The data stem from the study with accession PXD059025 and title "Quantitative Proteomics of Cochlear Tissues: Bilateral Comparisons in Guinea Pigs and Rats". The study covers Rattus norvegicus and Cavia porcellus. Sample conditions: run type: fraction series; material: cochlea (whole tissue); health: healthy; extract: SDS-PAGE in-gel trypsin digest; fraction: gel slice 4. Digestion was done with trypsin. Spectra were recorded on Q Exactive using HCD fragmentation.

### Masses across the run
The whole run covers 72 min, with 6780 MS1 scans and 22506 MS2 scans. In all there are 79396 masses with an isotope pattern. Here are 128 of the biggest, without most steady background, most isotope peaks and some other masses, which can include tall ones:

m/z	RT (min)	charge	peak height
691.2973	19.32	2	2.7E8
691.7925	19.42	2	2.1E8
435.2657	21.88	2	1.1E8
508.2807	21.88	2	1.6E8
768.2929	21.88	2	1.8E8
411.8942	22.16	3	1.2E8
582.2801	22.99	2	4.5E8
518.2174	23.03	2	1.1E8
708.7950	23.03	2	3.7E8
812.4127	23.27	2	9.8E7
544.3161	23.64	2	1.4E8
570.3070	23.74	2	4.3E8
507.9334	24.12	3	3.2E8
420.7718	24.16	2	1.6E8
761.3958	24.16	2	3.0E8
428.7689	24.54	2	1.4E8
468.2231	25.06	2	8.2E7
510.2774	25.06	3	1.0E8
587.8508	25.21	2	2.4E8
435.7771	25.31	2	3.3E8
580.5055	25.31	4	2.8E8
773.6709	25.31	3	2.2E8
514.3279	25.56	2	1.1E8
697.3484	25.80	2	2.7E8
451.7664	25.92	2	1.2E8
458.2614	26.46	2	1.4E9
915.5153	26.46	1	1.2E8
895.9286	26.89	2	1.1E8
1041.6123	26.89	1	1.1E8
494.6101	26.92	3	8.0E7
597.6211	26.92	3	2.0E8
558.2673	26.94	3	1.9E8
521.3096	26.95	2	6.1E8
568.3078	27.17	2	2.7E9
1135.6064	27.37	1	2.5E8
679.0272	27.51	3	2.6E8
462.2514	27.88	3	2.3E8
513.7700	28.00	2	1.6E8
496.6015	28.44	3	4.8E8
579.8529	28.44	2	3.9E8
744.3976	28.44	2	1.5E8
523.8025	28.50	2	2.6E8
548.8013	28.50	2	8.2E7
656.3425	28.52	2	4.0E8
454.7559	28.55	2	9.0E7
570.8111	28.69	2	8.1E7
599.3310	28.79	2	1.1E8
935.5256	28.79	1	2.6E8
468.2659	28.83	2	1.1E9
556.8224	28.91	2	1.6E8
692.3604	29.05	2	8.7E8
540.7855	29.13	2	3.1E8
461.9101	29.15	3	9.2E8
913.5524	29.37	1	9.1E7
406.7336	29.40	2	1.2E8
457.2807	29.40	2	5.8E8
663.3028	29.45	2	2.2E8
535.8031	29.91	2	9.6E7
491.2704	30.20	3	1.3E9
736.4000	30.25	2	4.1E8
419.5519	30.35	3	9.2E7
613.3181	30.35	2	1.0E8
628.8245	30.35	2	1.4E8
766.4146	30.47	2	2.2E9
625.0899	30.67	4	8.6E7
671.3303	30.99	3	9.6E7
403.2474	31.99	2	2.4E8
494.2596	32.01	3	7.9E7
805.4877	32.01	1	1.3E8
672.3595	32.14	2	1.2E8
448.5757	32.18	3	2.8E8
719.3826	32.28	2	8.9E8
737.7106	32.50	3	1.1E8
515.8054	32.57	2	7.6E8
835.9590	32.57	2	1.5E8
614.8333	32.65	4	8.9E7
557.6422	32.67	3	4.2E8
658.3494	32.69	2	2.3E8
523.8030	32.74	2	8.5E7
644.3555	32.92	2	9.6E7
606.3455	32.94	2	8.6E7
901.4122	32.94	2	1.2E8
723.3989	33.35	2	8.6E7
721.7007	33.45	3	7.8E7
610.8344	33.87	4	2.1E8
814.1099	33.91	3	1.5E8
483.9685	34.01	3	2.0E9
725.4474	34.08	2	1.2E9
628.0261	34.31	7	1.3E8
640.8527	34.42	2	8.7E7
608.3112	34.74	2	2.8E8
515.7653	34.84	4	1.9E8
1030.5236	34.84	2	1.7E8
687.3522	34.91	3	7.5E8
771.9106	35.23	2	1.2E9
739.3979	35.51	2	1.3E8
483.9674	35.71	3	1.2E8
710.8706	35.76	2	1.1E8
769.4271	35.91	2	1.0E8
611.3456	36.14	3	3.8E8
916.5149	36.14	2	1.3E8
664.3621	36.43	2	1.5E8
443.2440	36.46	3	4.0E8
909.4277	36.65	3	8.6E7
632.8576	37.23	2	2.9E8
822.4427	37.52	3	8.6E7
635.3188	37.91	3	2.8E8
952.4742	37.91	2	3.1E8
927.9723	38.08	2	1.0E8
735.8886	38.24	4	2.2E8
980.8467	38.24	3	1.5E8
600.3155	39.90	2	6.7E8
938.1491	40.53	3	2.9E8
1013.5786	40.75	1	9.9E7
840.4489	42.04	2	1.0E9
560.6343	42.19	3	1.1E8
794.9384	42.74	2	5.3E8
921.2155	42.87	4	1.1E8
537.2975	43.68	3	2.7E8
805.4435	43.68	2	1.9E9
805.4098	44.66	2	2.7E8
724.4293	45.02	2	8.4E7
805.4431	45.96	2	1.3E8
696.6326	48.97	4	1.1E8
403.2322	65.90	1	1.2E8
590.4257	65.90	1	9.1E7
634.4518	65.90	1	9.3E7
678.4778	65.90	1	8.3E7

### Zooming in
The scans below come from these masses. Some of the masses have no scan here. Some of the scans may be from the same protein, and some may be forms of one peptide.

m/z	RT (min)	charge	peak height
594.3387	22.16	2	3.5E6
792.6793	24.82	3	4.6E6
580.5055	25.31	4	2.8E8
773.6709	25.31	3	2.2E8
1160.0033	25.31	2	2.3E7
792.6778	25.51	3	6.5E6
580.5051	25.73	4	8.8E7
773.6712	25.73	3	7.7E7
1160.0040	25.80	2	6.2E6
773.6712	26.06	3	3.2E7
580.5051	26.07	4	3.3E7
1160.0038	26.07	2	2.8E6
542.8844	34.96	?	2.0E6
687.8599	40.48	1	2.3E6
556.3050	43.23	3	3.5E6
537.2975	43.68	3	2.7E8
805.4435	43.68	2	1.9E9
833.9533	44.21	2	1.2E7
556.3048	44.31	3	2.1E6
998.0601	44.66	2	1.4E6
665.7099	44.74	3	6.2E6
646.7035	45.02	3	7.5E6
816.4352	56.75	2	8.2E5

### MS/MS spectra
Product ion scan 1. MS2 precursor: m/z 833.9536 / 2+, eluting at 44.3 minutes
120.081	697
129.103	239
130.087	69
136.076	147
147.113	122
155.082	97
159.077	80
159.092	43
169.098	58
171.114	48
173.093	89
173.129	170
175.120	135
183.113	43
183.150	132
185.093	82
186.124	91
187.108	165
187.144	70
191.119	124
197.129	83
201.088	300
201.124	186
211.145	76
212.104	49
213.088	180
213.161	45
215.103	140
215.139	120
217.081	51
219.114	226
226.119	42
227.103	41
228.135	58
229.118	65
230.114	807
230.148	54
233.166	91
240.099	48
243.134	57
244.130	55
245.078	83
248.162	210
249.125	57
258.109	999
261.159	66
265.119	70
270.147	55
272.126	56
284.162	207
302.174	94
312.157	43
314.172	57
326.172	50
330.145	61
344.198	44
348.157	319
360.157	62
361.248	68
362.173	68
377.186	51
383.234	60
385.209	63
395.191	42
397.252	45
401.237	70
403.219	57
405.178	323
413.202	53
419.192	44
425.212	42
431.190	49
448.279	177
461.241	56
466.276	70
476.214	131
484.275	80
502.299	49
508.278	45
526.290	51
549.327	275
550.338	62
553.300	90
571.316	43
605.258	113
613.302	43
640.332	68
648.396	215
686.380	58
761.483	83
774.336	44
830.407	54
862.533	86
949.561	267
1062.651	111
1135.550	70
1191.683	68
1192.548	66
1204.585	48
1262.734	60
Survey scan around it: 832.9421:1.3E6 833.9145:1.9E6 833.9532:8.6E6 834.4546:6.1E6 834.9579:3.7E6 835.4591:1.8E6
Best hit: (+57.02)-AEFAEISTIVTSLTK - moderate, 65% / AE(+57.02)FAEISTIVTSLTK - very weak, 10%
From: Albumin (ALB, Q6WDN9), if the peptide is right
Peak labels under the best match: 258.11 is b2, 230.11 is a2, 120.08 is imm. F, 405.18 is b3, 348.16 is int. EFA, 201.09 is int. AE, 549.33 is y5, 949.56 is y9, 129.10 is y1-H2O, 219.11 is int. FA, 648.40 is y6, 248.16 is y2, 284.16 is int. IST-H2O, 201.12 is int. IS, 448.28 is y4, 173.13 is int. IS-CO, 476.21 is b4, 191.12 is int. FA-CO, 147.11 is y1, 215.14 is int. TI, 605.26 is b5, 1062.65 is y10, 302.17 is int. IST, 173.09 is int. AE-CO, 862.53 is y8, 197.13 is int. TI-H2O, 761.48 is y7, 187.14 is int. TI-CO, 466.28 is y9-H2O²⁺, 130.09 is y1-NH3, 361.25 is y3, 1191.68 is y11, 330.15 is int. EFA-H2O, 1262.73 is y12, 243.13 is int. EI, 314.17 is int. AEI, 403.22 is int. TSLT, 461.24 is int. FAEI, 230.15 is y2-H2O, 377.19 is a3, 240.10 is b2-H2O, 213.16 is int. IV, 183.11 is int. IS-H2O

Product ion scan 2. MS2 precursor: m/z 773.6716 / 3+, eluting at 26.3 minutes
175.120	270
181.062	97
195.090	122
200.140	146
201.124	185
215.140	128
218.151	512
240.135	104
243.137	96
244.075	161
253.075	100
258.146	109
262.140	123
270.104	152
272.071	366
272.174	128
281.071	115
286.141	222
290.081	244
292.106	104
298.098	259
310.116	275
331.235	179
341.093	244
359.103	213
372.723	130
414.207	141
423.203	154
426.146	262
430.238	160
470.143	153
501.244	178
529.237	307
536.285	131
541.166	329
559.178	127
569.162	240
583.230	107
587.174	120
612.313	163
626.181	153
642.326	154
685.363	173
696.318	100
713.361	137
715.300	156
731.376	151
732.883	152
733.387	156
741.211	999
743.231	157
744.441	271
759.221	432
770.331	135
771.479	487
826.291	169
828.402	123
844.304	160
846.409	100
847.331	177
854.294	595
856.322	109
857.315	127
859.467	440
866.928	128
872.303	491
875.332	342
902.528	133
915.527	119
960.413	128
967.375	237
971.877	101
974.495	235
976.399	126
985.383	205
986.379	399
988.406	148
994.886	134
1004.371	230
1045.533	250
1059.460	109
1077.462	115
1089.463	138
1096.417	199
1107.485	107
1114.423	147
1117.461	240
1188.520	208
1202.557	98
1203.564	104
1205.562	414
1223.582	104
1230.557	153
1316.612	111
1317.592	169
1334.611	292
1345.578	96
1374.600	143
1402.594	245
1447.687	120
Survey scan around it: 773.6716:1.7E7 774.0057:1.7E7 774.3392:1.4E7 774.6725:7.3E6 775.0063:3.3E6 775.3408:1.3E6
Best hit: EC(+57.02)C(+57.02)HGDLLEC(+57.02)ADDRQELAK - very strong, 99%
From: Albumin (ALB, Q6WDN9)
Peak labels: 741.21 is b6-H2O, 854.29 is b7-H2O, 218.15 is y2, 872.30 is b7, 859.47 is y7, 759.22 is b6, 1205.56 is y10, 986.38 is b16-NH3²⁺, 272.07 is b2-H2O, 529.24 is int. DRQE, 1334.61 is y11, 310.12 is int. HGD, 744.44 is y6, 298.10 is int. C(+57.02)H, 1045.53 is y9, 290.08 is b2, 569.16 is b4-H2O, 967.38 is b8-H2O, 974.50 is y8, 286.14 is int. GDL, 985.38 is b8, 1096.42 is b9-H2O, 201.12 is y2-NH3, 331.24 is y3, 1317.59 is y11-NH3, 430.24 is y7²⁺, 423.20 is int. HGDL, 470.14 is int. C(+57.02)HGD, 626.18 is b5-H2O, 270.10 is int. C(+57.02)H-CO, 1114.42 is b9, 200.14 is y2-H2O, 994.89 is b16²⁺, 372.72 is y6²⁺, 215.14 is int. LE-CO, 559.18 is a4, 195.09 is int. HG, 1447.69 is y12, 587.17 is b4, 1316.61 is y11-H2O, 243.14 is int. LE

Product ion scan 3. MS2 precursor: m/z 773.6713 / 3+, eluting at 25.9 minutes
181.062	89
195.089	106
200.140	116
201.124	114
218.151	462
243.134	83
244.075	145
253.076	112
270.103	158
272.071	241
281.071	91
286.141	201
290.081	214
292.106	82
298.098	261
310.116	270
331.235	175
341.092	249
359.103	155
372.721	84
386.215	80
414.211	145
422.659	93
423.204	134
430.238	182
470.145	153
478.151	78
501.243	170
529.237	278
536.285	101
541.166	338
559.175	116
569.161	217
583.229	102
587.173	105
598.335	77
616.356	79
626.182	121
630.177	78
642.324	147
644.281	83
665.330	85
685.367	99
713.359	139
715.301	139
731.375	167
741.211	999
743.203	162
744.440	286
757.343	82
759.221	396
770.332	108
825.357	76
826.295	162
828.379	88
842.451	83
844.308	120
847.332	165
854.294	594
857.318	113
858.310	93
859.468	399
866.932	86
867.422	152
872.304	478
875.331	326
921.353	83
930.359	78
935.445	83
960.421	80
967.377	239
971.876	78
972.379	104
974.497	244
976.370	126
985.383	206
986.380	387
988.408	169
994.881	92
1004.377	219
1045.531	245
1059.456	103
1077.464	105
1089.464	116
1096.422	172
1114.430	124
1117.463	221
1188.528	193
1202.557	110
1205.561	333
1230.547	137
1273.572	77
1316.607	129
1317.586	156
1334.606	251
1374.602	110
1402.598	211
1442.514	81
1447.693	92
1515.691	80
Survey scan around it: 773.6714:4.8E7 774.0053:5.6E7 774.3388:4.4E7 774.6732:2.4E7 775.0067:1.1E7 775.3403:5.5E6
Same precursor as scan 2 and at about the same time. The peaks in common include scan 2's y6²⁺, y7, y7²⁺, y8, y9, y10, y11 and y12.
Best hit: EC(+57.02)C(+57.02)HGDLLEC(+57.02)ADDRQELAK - very strong, 99%
From: Albumin (ALB, Q6WDN9)
Peak labels: 741.21 is b6-H2O, 854.29 is b7-H2O, 872.30 is b7, 218.15 is y2, 859.47 is y7, 759.22 is b6, 986.38 is b16-NH3²⁺, 1205.56 is y10, 744.44 is y6, 529.24 is int. DRQE, 310.12 is int. HGD, 298.10 is int. C(+57.02)H, 1334.61 is y11, 1045.53 is y9, 974.50 is y8, 272.07 is b2-H2O, 967.38 is b8-H2O, 569.16 is b4-H2O, 290.08 is b2, 985.38 is b8, 286.14 is int. GDL, 1188.53 is y10-NH3, 430.24 is y7²⁺, 331.24 is y3, 1096.42 is b9-H2O, 270.10 is int. C(+57.02)H-CO, 1317.59 is y11-NH3, 470.15 is int. C(+57.02)HGD, 414.21 is int. RQE, 1316.61 is y11-H2O, 1114.43 is b9, 626.18 is b5-H2O, 844.31 is a7, 200.14 is y2-H2O, 559.18 is a4, 201.12 is y2-NH3, 857.32 is b14-H2O²⁺, 195.09 is int. HG, 587.17 is b4, 1447.69 is y12, 994.88 is b16²⁺, 372.72 is y6²⁺, 921.35 is b15-H2O²⁺, 243.13 is int. LE, 935.45 is y16²⁺, 1442.51 is b12-H2O, 930.36 is b15²⁺

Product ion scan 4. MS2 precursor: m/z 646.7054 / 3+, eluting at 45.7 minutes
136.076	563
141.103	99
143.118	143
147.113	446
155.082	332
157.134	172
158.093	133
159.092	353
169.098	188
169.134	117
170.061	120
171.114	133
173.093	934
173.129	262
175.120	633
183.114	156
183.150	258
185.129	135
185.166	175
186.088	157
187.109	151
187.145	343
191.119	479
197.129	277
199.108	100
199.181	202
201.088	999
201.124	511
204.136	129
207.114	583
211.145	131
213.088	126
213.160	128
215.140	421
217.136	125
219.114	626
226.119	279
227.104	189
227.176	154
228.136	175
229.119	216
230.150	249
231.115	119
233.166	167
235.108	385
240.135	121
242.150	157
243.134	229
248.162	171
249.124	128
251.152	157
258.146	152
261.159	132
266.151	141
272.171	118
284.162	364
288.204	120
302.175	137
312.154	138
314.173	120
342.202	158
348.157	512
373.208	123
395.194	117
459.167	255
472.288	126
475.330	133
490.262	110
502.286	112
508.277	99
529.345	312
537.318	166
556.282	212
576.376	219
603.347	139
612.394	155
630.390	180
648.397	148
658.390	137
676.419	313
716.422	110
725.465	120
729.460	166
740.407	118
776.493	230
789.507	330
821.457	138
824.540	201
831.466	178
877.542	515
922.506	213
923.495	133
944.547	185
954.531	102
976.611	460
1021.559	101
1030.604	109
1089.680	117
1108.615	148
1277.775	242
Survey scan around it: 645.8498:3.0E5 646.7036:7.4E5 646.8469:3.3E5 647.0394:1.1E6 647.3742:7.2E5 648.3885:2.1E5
Best hit: AEFAEISTIVTSLTKVTK - very strong, 99%
From: Albumin (ALB, Q6WDN9)
Peak labels: 201.09 is b2, 173.09 is a2, 877.54 is y8, 348.16 is b3, 976.61 is y9, 147.11 is y1, 284.16 is int. IST-H2O, 230.15 is y2-H2O, 1277.78 is y12, 776.49 is y7, 576.38 is y5, 630.39 is y12-H2O²⁺, 248.16 is y2, 302.18 is int. IST, 475.33 is y4, 314.17 is int. AEI

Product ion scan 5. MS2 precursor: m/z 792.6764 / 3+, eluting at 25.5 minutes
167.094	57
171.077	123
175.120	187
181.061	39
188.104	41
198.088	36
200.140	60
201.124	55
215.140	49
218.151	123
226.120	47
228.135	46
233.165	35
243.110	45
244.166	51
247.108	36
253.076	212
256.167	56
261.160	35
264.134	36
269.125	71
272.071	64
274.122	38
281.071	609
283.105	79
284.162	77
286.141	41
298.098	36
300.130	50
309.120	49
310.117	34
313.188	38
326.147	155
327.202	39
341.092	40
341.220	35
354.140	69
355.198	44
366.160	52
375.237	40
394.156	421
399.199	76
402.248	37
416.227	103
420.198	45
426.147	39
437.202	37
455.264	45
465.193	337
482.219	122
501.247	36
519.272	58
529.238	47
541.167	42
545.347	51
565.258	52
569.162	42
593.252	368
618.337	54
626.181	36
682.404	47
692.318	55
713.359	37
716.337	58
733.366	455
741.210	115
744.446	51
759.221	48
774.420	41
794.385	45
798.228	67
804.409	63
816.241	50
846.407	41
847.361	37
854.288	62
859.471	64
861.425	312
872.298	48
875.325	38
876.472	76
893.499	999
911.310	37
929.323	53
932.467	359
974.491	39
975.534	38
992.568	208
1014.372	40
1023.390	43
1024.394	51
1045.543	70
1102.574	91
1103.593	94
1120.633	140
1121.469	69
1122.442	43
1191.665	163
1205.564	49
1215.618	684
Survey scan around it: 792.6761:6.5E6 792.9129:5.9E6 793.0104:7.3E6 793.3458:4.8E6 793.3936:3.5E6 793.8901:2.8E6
Best hit: EC(+57.02)C(+57.02)HGD(+57.02)LLEC(+57.02)ADDRQELAK - very weak, 15% / EC(+57.02)C(+57.02)HGDLLE(+57.02)C(+57.02)ADDRQELAK - very weak, 10% / EC(+57.02)C(+57.02)H(+57.02)GDLLEC(+57.02)ADDRQELAK - very weak, 5%
From: Albumin (ALB, Q6WDN9), if the peptide is right
Peak labels under the best match: 218.15 is y2, 1045.54 is y9, 798.23 is b6-H2O, 859.47 is y7, 272.07 is b2-H2O, 200.14 is y2-H2O, 201.12 is y2-NH3, 929.32 is b7, 1024.39 is b8-H2O, 744.45 is y6, 816.24 is b6, 1205.56 is y10, 1023.39 is b16²⁺, 569.16 is b4-H2O, 1014.37 is b16-H2O²⁺, 974.49 is y8, 911.31 is b7-H2O, 626.18 is b5-H2O

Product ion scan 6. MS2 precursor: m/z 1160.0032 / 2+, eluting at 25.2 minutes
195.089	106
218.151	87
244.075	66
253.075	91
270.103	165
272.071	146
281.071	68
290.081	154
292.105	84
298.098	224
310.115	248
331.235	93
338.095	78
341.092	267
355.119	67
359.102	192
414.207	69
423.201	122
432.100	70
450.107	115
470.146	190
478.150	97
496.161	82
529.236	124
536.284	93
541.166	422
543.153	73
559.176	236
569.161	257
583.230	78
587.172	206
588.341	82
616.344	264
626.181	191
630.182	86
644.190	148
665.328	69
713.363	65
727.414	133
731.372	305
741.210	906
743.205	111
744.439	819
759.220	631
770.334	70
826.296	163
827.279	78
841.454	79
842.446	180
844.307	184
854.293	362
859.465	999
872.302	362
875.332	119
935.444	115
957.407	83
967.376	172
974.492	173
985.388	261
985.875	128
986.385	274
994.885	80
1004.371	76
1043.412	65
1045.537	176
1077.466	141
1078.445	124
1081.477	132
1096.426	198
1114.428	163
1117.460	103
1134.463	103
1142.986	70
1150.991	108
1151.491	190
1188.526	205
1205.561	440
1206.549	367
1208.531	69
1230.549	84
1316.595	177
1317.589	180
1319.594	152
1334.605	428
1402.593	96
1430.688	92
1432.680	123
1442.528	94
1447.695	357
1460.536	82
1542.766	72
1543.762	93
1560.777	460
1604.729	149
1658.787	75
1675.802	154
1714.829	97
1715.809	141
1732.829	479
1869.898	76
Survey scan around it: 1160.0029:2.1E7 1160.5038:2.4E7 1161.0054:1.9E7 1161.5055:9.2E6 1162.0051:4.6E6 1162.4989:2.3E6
Same neutral mass as scan 3, in a different charge state. Shared peaks include that scan's y6, y7, y8, y9, y10, y11, y12 and y16²⁺.
Best hit: EC(+57.02)C(+57.02)HGDLLEC(+57.02)ADDRQELAK - very strong, 99%
From: Albumin (ALB, Q6WDN9)
Peak labels: 859.47 is y7, 741.21 is b6-H2O, 744.44 is y6, 759.22 is b6, 1732.83 is y15, 1560.78 is y13, 1205.56 is y10, 1334.61 is y11, 872.30 is b7, 854.29 is b7-H2O, 1447.70 is y12, 986.39 is b16-H2O²⁺+i, 985.39 is b8, 569.16 is b4-H2O, 310.12 is int. HGD, 559.18 is a4, 298.10 is int. C(+57.02)H, 587.17 is b4, 1188.53 is y10-NH3, 1096.43 is b9-H2O, 626.18 is b5-H2O, 1151.49 is precursor-NH3²⁺, 470.15 is int. C(+57.02)HGD, 844.31 is a7, 1317.59 is y11-NH3, 842.45 is y7-NH3, 1316.60 is y11-H2O, 1045.54 is y9, 974.49 is y8, 967.38 is b8-H2O, 270.10 is int. C(+57.02)H-CO, 1114.43 is b9, 1675.80 is y14, 290.08 is b2, 644.19 is b5, 272.07 is b2-H2O, 1715.81 is y15-NH3, 727.41 is y6-NH3, 985.88 is b16-H2O²⁺, 529.24 is int. DRQE, 423.20 is int. HGDL, 935.44 is y16²⁺, 450.11 is b3, 1150.99 is precursor-H2O²⁺, 195.09 is int. HG, 1714.83 is y15-H2O, 1442.53 is b12-H2O, 1543.76 is y13-NH3, 331.24 is y3, 218.15 is y2, 1460.54 is b12, 588.34 is y5, 994.89 is b16²⁺, 841.45 is y7-H2O, 1869.90 is y16, 1658.79 is y14-NH3, 1542.77 is y13-H2O, 432.10 is b3-H2O, 414.21 is int. RQE, 355.12 is int. C(+57.02)HG

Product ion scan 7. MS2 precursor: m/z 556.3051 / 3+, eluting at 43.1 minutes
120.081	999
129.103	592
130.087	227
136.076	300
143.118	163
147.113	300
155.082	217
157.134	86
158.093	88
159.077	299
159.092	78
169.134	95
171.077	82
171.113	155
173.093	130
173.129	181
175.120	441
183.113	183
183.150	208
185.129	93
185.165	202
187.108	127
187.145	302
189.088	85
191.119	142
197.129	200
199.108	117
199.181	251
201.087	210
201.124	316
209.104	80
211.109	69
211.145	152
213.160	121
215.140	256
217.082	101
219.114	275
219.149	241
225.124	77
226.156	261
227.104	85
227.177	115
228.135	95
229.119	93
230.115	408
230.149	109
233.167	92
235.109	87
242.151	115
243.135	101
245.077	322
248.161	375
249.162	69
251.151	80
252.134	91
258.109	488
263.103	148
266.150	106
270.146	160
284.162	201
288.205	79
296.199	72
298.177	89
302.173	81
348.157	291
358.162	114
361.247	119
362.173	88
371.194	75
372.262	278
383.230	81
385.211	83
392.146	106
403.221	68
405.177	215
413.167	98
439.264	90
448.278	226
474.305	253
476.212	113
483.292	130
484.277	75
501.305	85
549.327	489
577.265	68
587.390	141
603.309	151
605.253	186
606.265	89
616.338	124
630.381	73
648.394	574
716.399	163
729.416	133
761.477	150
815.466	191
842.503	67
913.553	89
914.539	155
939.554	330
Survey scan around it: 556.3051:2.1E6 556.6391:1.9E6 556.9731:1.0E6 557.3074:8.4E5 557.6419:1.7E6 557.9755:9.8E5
Best hit: (+57.02)-AEFAEISTIVTSLTK - moderate, 65% / AE(+57.02)FAEISTIVTSLTK - very weak, 5%
From: Albumin (ALB, Q6WDN9), if the peptide is right
Peak labels under the best match: 120.08 is imm. F, 129.10 is y1-H2O, 648.39 is y6, 549.33 is y5, 258.11 is b2, 230.12 is a2, 248.16 is y2, 147.11 is y1, 348.16 is int. EFA, 130.09 is y1-NH3, 448.28 is y4, 405.18 is b3, 284.16 is int. IST-H2O, 605.25 is b5, 761.48 is y7, 361.25 is y3, 476.21 is b4, 230.15 is y2-H2O, 302.17 is int. IST, 630.38 is y6-H2O, 577.27 is a5, 403.22 is int. TSLT

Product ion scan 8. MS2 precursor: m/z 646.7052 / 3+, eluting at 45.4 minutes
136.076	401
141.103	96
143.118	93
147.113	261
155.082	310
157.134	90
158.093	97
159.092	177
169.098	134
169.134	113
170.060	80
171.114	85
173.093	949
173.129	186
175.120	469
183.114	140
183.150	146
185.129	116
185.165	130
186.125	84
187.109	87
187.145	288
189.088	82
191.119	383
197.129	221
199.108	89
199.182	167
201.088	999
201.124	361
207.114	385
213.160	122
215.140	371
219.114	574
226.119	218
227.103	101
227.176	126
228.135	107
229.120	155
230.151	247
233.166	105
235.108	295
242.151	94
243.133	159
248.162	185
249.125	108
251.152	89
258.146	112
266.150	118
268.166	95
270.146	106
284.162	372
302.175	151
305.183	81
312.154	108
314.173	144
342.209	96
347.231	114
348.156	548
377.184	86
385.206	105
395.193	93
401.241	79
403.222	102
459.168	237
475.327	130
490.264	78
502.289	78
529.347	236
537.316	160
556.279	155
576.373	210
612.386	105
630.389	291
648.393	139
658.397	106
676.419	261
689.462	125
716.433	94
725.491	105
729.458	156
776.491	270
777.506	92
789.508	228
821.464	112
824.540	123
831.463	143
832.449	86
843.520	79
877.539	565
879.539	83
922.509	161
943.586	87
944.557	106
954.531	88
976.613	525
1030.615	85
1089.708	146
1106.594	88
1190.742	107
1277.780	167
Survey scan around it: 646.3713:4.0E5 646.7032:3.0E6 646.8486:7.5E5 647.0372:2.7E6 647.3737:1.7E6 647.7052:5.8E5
The same precursor as scan 4 and at about the same time. The peaks in common include scan 4's y1, y2, y4, y5, y7, y8, y9 and y12.
Best hit: AEFAEISTIVTSLTKVTK - very strong, 99%
From: Albumin (ALB, Q6WDN9)
Peak labels: 201.09 is b2, 173.09 is a2, 877.54 is y8, 348.16 is b3, 976.61 is y9, 284.16 is int. IST-H2O, 630.39 is y12-H2O²⁺, 776.49 is y7, 147.11 is y1, 230.15 is y2-H2O, 576.37 is y5, 248.16 is y2, 1277.78 is y12, 302.18 is int. IST, 314.17 is int. AEI, 475.33 is y4, 689.46 is y6, 347.23 is y3, 1190.74 is y11, 403.22 is int. TSLT, 401.24 is int. STIV

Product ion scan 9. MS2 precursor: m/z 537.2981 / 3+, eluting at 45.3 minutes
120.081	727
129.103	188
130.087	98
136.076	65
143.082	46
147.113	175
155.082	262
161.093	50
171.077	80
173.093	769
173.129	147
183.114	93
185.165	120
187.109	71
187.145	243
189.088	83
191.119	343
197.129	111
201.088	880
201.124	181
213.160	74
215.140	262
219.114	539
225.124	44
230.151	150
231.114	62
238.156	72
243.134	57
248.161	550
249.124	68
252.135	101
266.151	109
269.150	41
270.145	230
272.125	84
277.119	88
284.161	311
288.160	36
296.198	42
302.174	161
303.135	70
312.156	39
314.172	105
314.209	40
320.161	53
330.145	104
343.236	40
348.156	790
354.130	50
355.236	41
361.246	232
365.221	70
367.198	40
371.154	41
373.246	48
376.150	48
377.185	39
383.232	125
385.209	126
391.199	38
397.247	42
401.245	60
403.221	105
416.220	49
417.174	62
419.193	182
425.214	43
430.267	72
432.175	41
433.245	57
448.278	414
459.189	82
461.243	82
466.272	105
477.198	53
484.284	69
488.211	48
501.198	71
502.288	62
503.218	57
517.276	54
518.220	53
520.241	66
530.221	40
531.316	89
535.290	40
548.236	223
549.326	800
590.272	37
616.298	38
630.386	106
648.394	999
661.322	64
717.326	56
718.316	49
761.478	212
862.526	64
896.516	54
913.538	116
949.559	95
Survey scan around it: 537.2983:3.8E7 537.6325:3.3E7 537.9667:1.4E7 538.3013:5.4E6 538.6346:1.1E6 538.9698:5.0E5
Relative to scan 8, this peptide measures about 328.22 Da lighter. The peaks in common include that scan's b2, b3, y1 and y2. Moved by the same mass: that scan's y6 to 361.25 (y3 here), y7 to 448.28 (y4 here), y8 to 549.33 (y5 here), y9 to 648.39 (y6 here), y11 to 862.53 (y8 here).
Best hit: AEFAEISTIVTSLTK - very strong, 99%
From: Albumin (ALB, Q6WDN9)
Peak labels: 648.39 is y6, 201.09 is b2, 549.33 is y5, 348.16 is b3, 173.09 is a2, 120.08 is imm. F, 248.16 is y2, 219.11 is int. FA, 448.28 is y4, 191.12 is int. FA-CO, 284.16 is int. IST-H2O, 215.14 is int. TI, 187.15 is int. TI-CO, 361.25 is y3, 548.24 is b5, 761.48 is y7, 129.10 is y1-H2O, 419.19 is b4, 201.12 is int. IS, 147.11 is y1, 302.17 is int. IST, 230.15 is y2-H2O, 173.13 is int. IS-CO, 185.17 is int. IV-CO, 197.13 is int. TI-H2O, 630.39 is y6-H2O, 314.17 is int. AEI, 403.22 is int. TSLT, 330.15 is b3-H2O, 130.09 is y1-NH3, 949.56 is y9, 183.11 is int. IS-H2O, 531.32 is y5-H2O, 277.12 is int. EF, 189.09 is int. ST, 461.24 is int. FAEI, 171.08 is int. ST-H2O, 213.16 is int. IV, 430.27 is y4-H2O, 249.12 is int. EF-CO, 520.24 is a5, 661.32 is b6, 862.53 is y8, 243.13 is int. EI, 320.16 is a3, 477.20 is int. EFAE, 161.09 is int. ST-CO, 225.12 is int. EI-H2O, 296.20 is int. TIV-H2O, 530.22 is b5-H2O, 314.21 is int. TIV, 343.24 is y3-H2O, 391.20 is a4

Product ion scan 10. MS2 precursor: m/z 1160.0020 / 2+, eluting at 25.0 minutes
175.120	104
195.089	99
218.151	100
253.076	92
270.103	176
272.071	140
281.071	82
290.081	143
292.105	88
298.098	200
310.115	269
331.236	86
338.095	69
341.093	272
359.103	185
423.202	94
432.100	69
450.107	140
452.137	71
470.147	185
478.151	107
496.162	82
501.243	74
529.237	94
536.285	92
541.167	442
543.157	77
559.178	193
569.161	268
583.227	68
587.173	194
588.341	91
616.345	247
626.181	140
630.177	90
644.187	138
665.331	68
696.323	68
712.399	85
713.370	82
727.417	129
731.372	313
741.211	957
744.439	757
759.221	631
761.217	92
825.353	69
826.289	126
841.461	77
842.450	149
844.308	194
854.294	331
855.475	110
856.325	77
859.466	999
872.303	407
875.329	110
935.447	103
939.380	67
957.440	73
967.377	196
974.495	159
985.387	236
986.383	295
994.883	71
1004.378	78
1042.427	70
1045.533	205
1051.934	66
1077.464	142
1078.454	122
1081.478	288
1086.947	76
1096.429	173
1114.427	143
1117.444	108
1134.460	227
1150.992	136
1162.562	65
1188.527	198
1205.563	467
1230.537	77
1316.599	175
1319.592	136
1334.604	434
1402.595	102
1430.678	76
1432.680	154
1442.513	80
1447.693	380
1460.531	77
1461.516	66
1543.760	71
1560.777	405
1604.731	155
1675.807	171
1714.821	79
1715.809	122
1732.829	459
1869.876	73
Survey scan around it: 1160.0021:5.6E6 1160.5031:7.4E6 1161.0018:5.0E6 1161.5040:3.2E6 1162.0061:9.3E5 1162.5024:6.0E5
Same precursor as scan 6 and at about the same time. Recurring here: scan 6's y10, y11, y12, y13, y14, y15, y16 and y16²⁺.
Best hit: EC(+57.02)C(+57.02)HGDLLEC(+57.02)ADDRQELAK - very strong, 99%
From: Albumin (ALB, Q6WDN9)
Peak labels: 859.47 is y7, 741.21 is b6-H2O, 744.44 is y6, 759.22 is b6, 1205.56 is y10, 1732.83 is y15, 1334.60 is y11, 872.30 is b7, 1560.78 is y13, 1447.69 is y12, 854.29 is b7-H2O, 310.12 is int. HGD, 569.16 is b4-H2O, 985.39 is b8, 1045.53 is y9, 298.10 is int. C(+57.02)H, 1188.53 is y10-NH3, 967.38 is b8-H2O, 844.31 is a7, 587.17 is b4, 559.18 is a4, 470.15 is int. C(+57.02)HGD, 270.10 is int. C(+57.02)H-CO, 1316.60 is y11-H2O, 1096.43 is b9-H2O, 1675.81 is y14, 974.50 is y8, 290.08 is b2, 1114.43 is b9, 626.18 is b5-H2O, 272.07 is b2-H2O, 644.19 is b5, 1150.99 is precursor-H2O²⁺, 727.42 is y6-NH3, 1715.81 is y15-NH3, 935.45 is y16²⁺, 218.15 is y2, 195.09 is int. HG, 529.24 is int. DRQE, 423.20 is int. HGDL, 588.34 is y5, 331.24 is y3, 1442.51 is b12-H2O, 1714.82 is y15-H2O, 841.46 is y7-H2O, 1460.53 is b12, 1086.95 is b18²⁺, 1430.68 is y12-NH3, 1869.88 is y16, 994.88 is b16²⁺, 1543.76 is y13-NH3, 1042.43 is b17-H2O²⁺, 432.10 is b3-H2O

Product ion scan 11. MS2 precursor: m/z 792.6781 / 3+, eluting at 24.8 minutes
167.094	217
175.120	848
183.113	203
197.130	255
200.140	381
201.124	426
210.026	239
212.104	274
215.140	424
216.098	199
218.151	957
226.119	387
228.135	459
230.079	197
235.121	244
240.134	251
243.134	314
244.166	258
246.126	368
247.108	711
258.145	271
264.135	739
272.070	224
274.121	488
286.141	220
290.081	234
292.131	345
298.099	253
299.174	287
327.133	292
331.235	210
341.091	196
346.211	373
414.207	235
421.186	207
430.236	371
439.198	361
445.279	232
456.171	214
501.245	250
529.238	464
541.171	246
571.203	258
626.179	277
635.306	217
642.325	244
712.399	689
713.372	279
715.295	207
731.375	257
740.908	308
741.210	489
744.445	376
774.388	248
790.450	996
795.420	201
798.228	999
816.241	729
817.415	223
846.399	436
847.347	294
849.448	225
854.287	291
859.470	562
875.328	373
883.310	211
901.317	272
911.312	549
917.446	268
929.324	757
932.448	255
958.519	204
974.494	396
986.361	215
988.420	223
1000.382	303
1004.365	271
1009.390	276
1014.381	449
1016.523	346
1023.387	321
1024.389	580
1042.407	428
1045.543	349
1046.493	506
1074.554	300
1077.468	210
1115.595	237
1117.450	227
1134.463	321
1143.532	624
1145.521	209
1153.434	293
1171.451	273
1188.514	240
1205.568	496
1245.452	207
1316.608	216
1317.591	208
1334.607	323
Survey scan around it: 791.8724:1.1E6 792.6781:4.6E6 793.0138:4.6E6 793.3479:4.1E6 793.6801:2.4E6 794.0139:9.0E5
Against scan 2, this peptide measures about 57.02 Da heavier. Shared peaks include scan 2's y3, y6, y7, y7²⁺, y8, y9, y10 and y11. Moved by the same mass, divided by the ion's charge: scan 2's b6 to 816.24, b7 to 929.32, b8 to 1042.41, b9 to 1171.45, b16²⁺ to 1023.39.
Best hit: EC(+57.02)C(+57.02)H(+57.02)GDLLEC(+57.02)ADDRQELAK - weak, 55% / EC(+57.02)C(+57.02)HGD(+57.02)LLEC(+57.02)ADDRQELAK - very weak, 15%
From: Albumin (ALB, Q6WDN9), if the peptide is right
Peak labels under the best match: 798.23 is b6-H2O, 218.15 is y2, 929.32 is b7, 816.24 is b6, 1024.39 is b8-H2O, 859.47 is y7, 911.31 is b7-H2O, 1205.57 is y10, 529.24 is int. DRQE, 1014.38 is b16-H2O²⁺, 1042.41 is b8, 201.12 is y2-NH3, 974.49 is y8, 200.14 is y2-H2O, 744.45 is y6, 430.24 is y7²⁺, 1045.54 is y9, 1334.61 is y11, 1023.39 is b16²⁺, 1153.43 is b9-H2O, 626.18 is b4-H2O, 1171.45 is b9, 1188.51 is y10-NH3, 290.08 is b2, 272.07 is b2-H2O, 286.14 is int. GDL, 1316.61 is y11-H2O, 331.24 is y3, 1317.59 is y11-NH3

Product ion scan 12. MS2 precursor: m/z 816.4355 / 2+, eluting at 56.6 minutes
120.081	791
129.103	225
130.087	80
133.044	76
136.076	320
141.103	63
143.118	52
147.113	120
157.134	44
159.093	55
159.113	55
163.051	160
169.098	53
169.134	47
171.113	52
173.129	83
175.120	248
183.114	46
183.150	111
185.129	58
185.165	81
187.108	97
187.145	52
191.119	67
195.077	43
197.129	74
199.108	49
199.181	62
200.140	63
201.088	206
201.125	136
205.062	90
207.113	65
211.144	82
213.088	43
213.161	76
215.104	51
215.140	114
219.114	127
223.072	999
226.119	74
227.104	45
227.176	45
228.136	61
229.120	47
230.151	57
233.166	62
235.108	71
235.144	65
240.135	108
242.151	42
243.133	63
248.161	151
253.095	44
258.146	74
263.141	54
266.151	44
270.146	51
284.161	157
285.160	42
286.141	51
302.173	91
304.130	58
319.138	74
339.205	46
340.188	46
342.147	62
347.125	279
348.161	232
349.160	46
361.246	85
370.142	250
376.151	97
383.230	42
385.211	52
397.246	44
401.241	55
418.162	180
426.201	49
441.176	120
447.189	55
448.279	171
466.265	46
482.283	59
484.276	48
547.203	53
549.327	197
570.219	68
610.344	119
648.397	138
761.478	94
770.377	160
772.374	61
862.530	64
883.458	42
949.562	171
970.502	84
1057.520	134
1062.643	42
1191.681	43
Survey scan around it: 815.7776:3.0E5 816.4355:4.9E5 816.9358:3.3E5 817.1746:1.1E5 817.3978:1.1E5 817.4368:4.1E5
Against scan 9, this peptide measures about 21.98 Da heavier. Shared peaks include scan 9's y2, y3, y4, y5, y6, y7, y8 and y9. Moved by the same mass: scan 9's b2 to 223.07, b3 to 370.14, b4 to 441.18, b5 to 570.22.
Best hit: AEFAEISTIVTSLTK plus a sodium ion in place of a proton (+21.982 Da), site not determined - strong, 90%
From: Albumin (ALB, Q6WDN9)
Peak labels: 223.07 is b2, 120.08 is imm. F, 370.14 is b3, 129.10 is y1-H2O, 549.33 is y5, 448.28 is y4, 949.56 is y9, 284.16 is int. IST-H2O, 248.16 is y2, 648.40 is y6, 441.18 is b4, 147.11 is y1, 761.48 is y7, 302.17 is int. IST, 205.06 is b2-H2O, 361.25 is y3, 130.09 is y1-NH3, 570.22 is b5, 862.53 is y8, 342.15 is a3, 230.15 is y2-H2O, 401.24 is int. STIV, 195.08 is a2, 1191.68 is y11, 1062.64 is y10

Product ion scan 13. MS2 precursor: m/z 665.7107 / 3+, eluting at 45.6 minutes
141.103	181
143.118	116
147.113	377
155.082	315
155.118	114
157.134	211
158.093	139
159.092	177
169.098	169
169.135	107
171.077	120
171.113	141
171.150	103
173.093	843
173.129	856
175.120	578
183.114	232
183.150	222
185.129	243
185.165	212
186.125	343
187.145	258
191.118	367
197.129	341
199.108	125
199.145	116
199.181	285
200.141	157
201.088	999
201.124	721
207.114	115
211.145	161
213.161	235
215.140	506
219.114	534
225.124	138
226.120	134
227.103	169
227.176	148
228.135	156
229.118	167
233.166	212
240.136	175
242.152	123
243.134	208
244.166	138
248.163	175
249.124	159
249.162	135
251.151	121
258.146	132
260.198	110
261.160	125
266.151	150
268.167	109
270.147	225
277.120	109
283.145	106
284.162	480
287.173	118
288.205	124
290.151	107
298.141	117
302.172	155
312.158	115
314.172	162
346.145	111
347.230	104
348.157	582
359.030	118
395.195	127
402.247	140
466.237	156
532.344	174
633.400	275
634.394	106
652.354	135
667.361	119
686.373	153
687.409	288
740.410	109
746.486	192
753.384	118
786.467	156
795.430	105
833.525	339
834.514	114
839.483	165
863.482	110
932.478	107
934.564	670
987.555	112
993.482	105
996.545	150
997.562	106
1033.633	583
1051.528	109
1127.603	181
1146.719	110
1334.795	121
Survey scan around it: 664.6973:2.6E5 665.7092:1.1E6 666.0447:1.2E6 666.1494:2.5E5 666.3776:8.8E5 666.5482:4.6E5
Against scan 4, this peptide measures about 57.02 Da heavier. Shared peaks include scan 4's b2, b3, y1 and y2. Moved by the same mass: that scan's y4 to 532.34, y5 to 633.40, y7 to 833.53, y8 to 934.56, y9 to 1033.63.
Best hit: AEFAEISTIVTSLTK(+57.02)VTK - strong, 90%
From: Albumin (ALB, Q6WDN9)
Peak labels: 201.09 is b2, 173.09 is a2, 934.56 is y8, 1033.63 is y9, 348.16 is b3, 284.16 is int. IST-H2O, 147.11 is y1, 833.53 is y7, 633.40 is y5, 746.49 is y6, 248.16 is y2, 532.34 is y4, 314.17 is int. AEI, 302.17 is int. IST, 1334.80 is y12, 1146.72 is y10, 347.23 is y3

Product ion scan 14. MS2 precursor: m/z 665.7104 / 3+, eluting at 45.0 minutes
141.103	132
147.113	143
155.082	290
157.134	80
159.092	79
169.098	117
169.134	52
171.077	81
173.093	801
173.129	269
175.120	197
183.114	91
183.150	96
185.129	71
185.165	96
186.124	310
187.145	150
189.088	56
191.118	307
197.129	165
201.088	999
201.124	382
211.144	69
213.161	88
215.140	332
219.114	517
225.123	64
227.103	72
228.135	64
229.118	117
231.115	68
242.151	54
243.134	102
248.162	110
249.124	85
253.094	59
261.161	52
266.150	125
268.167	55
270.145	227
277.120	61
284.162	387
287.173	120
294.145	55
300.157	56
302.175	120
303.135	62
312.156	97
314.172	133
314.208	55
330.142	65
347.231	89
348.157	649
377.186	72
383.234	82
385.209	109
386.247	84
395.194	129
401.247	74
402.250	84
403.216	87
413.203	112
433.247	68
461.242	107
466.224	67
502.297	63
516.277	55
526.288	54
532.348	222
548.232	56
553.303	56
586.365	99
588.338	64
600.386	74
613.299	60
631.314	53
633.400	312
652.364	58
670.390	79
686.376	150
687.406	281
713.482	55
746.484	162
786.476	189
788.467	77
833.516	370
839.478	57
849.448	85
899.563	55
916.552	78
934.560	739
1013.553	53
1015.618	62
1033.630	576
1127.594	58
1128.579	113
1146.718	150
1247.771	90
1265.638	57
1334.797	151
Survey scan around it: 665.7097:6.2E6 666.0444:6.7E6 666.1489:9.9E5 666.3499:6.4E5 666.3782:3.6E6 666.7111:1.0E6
The same precursor as scan 13. Recurring here: that scan's y4, y5, y6, y7, y8, y9, y10 and y12.
Best hit: AEFAEISTIVTSLTK(+57.02)VTK - strong, 90%
From: Albumin (ALB, Q6WDN9)
Peak labels: 201.09 is b2, 173.09 is a2, 934.56 is y8, 348.16 is b3, 1033.63 is y9, 284.16 is int. IST-H2O, 833.52 is y7, 633.40 is y5, 532.35 is y4, 746.48 is y6, 1334.80 is y12, 1146.72 is y10, 147.11 is y1, 314.17 is int. AEI, 302.18 is int. IST, 248.16 is y2, 461.24 is int. FAEI, 1247.77 is y11, 347.23 is y3, 916.55 is y8-H2O, 330.14 is b3-H2O, 1015.62 is y9-H2O, 548.23 is b5, 314.21 is int. TIV

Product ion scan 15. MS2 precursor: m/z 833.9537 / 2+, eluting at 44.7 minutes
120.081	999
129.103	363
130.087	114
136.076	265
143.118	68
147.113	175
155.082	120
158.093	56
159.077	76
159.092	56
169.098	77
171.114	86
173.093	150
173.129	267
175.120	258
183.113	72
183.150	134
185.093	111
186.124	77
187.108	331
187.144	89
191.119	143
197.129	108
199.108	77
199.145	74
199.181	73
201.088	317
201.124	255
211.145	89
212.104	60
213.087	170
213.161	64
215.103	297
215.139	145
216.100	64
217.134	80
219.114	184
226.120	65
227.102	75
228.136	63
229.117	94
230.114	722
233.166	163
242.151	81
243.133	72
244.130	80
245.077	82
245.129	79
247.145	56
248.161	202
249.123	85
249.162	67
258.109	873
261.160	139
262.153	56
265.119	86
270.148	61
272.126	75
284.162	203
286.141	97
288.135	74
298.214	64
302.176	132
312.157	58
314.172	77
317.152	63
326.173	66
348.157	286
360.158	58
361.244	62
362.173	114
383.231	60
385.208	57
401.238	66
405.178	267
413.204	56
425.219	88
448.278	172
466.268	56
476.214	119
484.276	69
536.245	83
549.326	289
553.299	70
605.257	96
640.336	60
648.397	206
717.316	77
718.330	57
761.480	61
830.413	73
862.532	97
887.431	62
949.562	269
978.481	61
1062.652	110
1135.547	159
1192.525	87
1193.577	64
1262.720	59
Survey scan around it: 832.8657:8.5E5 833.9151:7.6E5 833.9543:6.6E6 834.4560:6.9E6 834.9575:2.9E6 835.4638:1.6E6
Relative to scan 9, this peptide measures about 57.02 Da heavier. Recurring here: that scan's y2, y3, y4, y5, y6, y7, y8 and y9. Shifted by that mass: scan 9's b2 to 258.11, b3 to 405.18, b4 to 476.21, b5 to 605.26.
Best hit: (+57.02)-AEFAEISTIVTSLTK - moderate, 65% / AE(+57.02)FAEISTIVTSLTK - very weak, 5%
From: Albumin (ALB, Q6WDN9), if the peptide is right
Peak labels under the best match: 120.08 is imm. F, 258.11 is b2, 230.11 is a2, 129.10 is y1-H2O, 549.33 is y5, 348.16 is int. EFA, 949.56 is y9, 405.18 is b3, 648.40 is y6, 248.16 is y2, 147.11 is y1, 448.28 is y4, 476.21 is b4, 130.09 is y1-NH3, 1062.65 is y10, 862.53 is y8, 605.26 is b5, 314.17 is int. AEI, 401.24 is int. STIV, 361.24 is y3, 761.48 is y7, 1262.72 is y12

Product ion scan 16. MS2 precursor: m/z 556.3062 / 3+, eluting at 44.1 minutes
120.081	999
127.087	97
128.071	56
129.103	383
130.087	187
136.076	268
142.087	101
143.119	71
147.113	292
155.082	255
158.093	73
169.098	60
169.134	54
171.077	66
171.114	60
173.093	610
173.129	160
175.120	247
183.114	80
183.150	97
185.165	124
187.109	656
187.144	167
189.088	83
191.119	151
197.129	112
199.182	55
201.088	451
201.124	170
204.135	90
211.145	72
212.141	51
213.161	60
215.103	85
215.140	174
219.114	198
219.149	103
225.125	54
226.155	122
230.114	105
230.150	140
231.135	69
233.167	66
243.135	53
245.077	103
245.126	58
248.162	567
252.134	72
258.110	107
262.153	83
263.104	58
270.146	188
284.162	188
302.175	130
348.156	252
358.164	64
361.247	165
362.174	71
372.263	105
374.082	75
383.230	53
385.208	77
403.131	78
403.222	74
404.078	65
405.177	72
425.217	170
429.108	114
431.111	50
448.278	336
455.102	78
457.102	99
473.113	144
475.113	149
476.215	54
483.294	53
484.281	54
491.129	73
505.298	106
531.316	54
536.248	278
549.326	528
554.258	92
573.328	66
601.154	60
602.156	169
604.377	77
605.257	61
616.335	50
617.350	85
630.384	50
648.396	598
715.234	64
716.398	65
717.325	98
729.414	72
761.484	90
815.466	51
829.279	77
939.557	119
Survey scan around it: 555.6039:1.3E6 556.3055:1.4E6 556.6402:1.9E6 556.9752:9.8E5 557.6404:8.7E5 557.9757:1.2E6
Best hit: (+57.02)-AEFAEISTIVTSLTK - very weak, 35% / AEFAE(+57.02)ISTIVTSLTK - very weak, 15% / AE(+57.02)FAEISTIVTSLTK - very weak, 5%
From: Albumin (ALB, Q6WDN9), if the peptide is right
Peak labels under the best match: 120.08 is imm. F, 648.40 is y6, 248.16 is y2, 549.33 is y5, 129.10 is y1-H2O, 448.28 is y4, 147.11 is y1, 348.16 is int. EFA, 130.09 is y1-NH3, 361.25 is y3, 230.15 is y2-H2O, 258.11 is b2, 230.11 is a2, 761.48 is y7, 403.22 is int. TSLT, 405.18 is b3, 231.14 is y2-NH3, 605.26 is b5, 476.22 is b4, 531.32 is y5-H2O, 630.38 is y6-H2O

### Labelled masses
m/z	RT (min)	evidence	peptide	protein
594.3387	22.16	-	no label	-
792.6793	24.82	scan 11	EC(+57.02)C(+57.02)H(+57.02)GDLLEC(+57.02)ADDRQELAK (uncertain)	ALB, if the peptide is right
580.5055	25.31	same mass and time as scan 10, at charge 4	EC(+57.02)C(+57.02)HGDLLEC(+57.02)ADDRQELAK	ALB
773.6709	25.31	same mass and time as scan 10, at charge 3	EC(+57.02)C(+57.02)HGDLLEC(+57.02)ADDRQELAK	ALB
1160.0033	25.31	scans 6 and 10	EC(+57.02)C(+57.02)HGDLLEC(+57.02)ADDRQELAK	ALB
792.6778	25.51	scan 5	EC(+57.02)C(+57.02)HGD(+57.02)LLEC(+57.02)ADDRQELAK (only a guess)	ALB, if the peptide is right
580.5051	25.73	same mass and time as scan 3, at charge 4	EC(+57.02)C(+57.02)HGDLLEC(+57.02)ADDRQELAK	ALB
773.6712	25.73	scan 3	EC(+57.02)C(+57.02)HGDLLEC(+57.02)ADDRQELAK	ALB
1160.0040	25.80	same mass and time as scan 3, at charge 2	EC(+57.02)C(+57.02)HGDLLEC(+57.02)ADDRQELAK	ALB
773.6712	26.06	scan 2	EC(+57.02)C(+57.02)HGDLLEC(+57.02)ADDRQELAK	ALB
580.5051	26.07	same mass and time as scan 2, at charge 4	EC(+57.02)C(+57.02)HGDLLEC(+57.02)ADDRQELAK	ALB
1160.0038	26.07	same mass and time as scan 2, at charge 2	EC(+57.02)C(+57.02)HGDLLEC(+57.02)ADDRQELAK	ALB
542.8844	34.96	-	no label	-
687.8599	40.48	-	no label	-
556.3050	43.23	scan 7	(+57.02)-AEFAEISTIVTSLTK (uncertain)	ALB, if the peptide is right
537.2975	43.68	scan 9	AEFAEISTIVTSLTK	ALB
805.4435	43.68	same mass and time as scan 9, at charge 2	AEFAEISTIVTSLTK	ALB
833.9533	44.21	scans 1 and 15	(+57.02)-AEFAEISTIVTSLTK (uncertain)	ALB, if the peptide is right
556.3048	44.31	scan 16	(+57.02)-AEFAEISTIVTSLTK (only a guess)	ALB, if the peptide is right
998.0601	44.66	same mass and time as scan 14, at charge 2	AEFAEISTIVTSLTK(+57.02)VTK	ALB
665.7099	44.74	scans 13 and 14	AEFAEISTIVTSLTK(+57.02)VTK	ALB
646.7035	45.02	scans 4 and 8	AEFAEISTIVTSLTKVTK	ALB
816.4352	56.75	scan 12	AEFAEISTIVTSLTK with a sodium ion in place of a proton (+21.982 Da) (unlocalised)	ALB

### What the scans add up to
- Scans 2, 3, 4, 6, 8, 9, 10, 12, 13 and 14: 3 peptides of Albumin (ALB, Q6WDN9). These scans cover residues 250-286 of its 608 residues. Scans 1, 5, 7, 11, 15 and 16 may belong here too.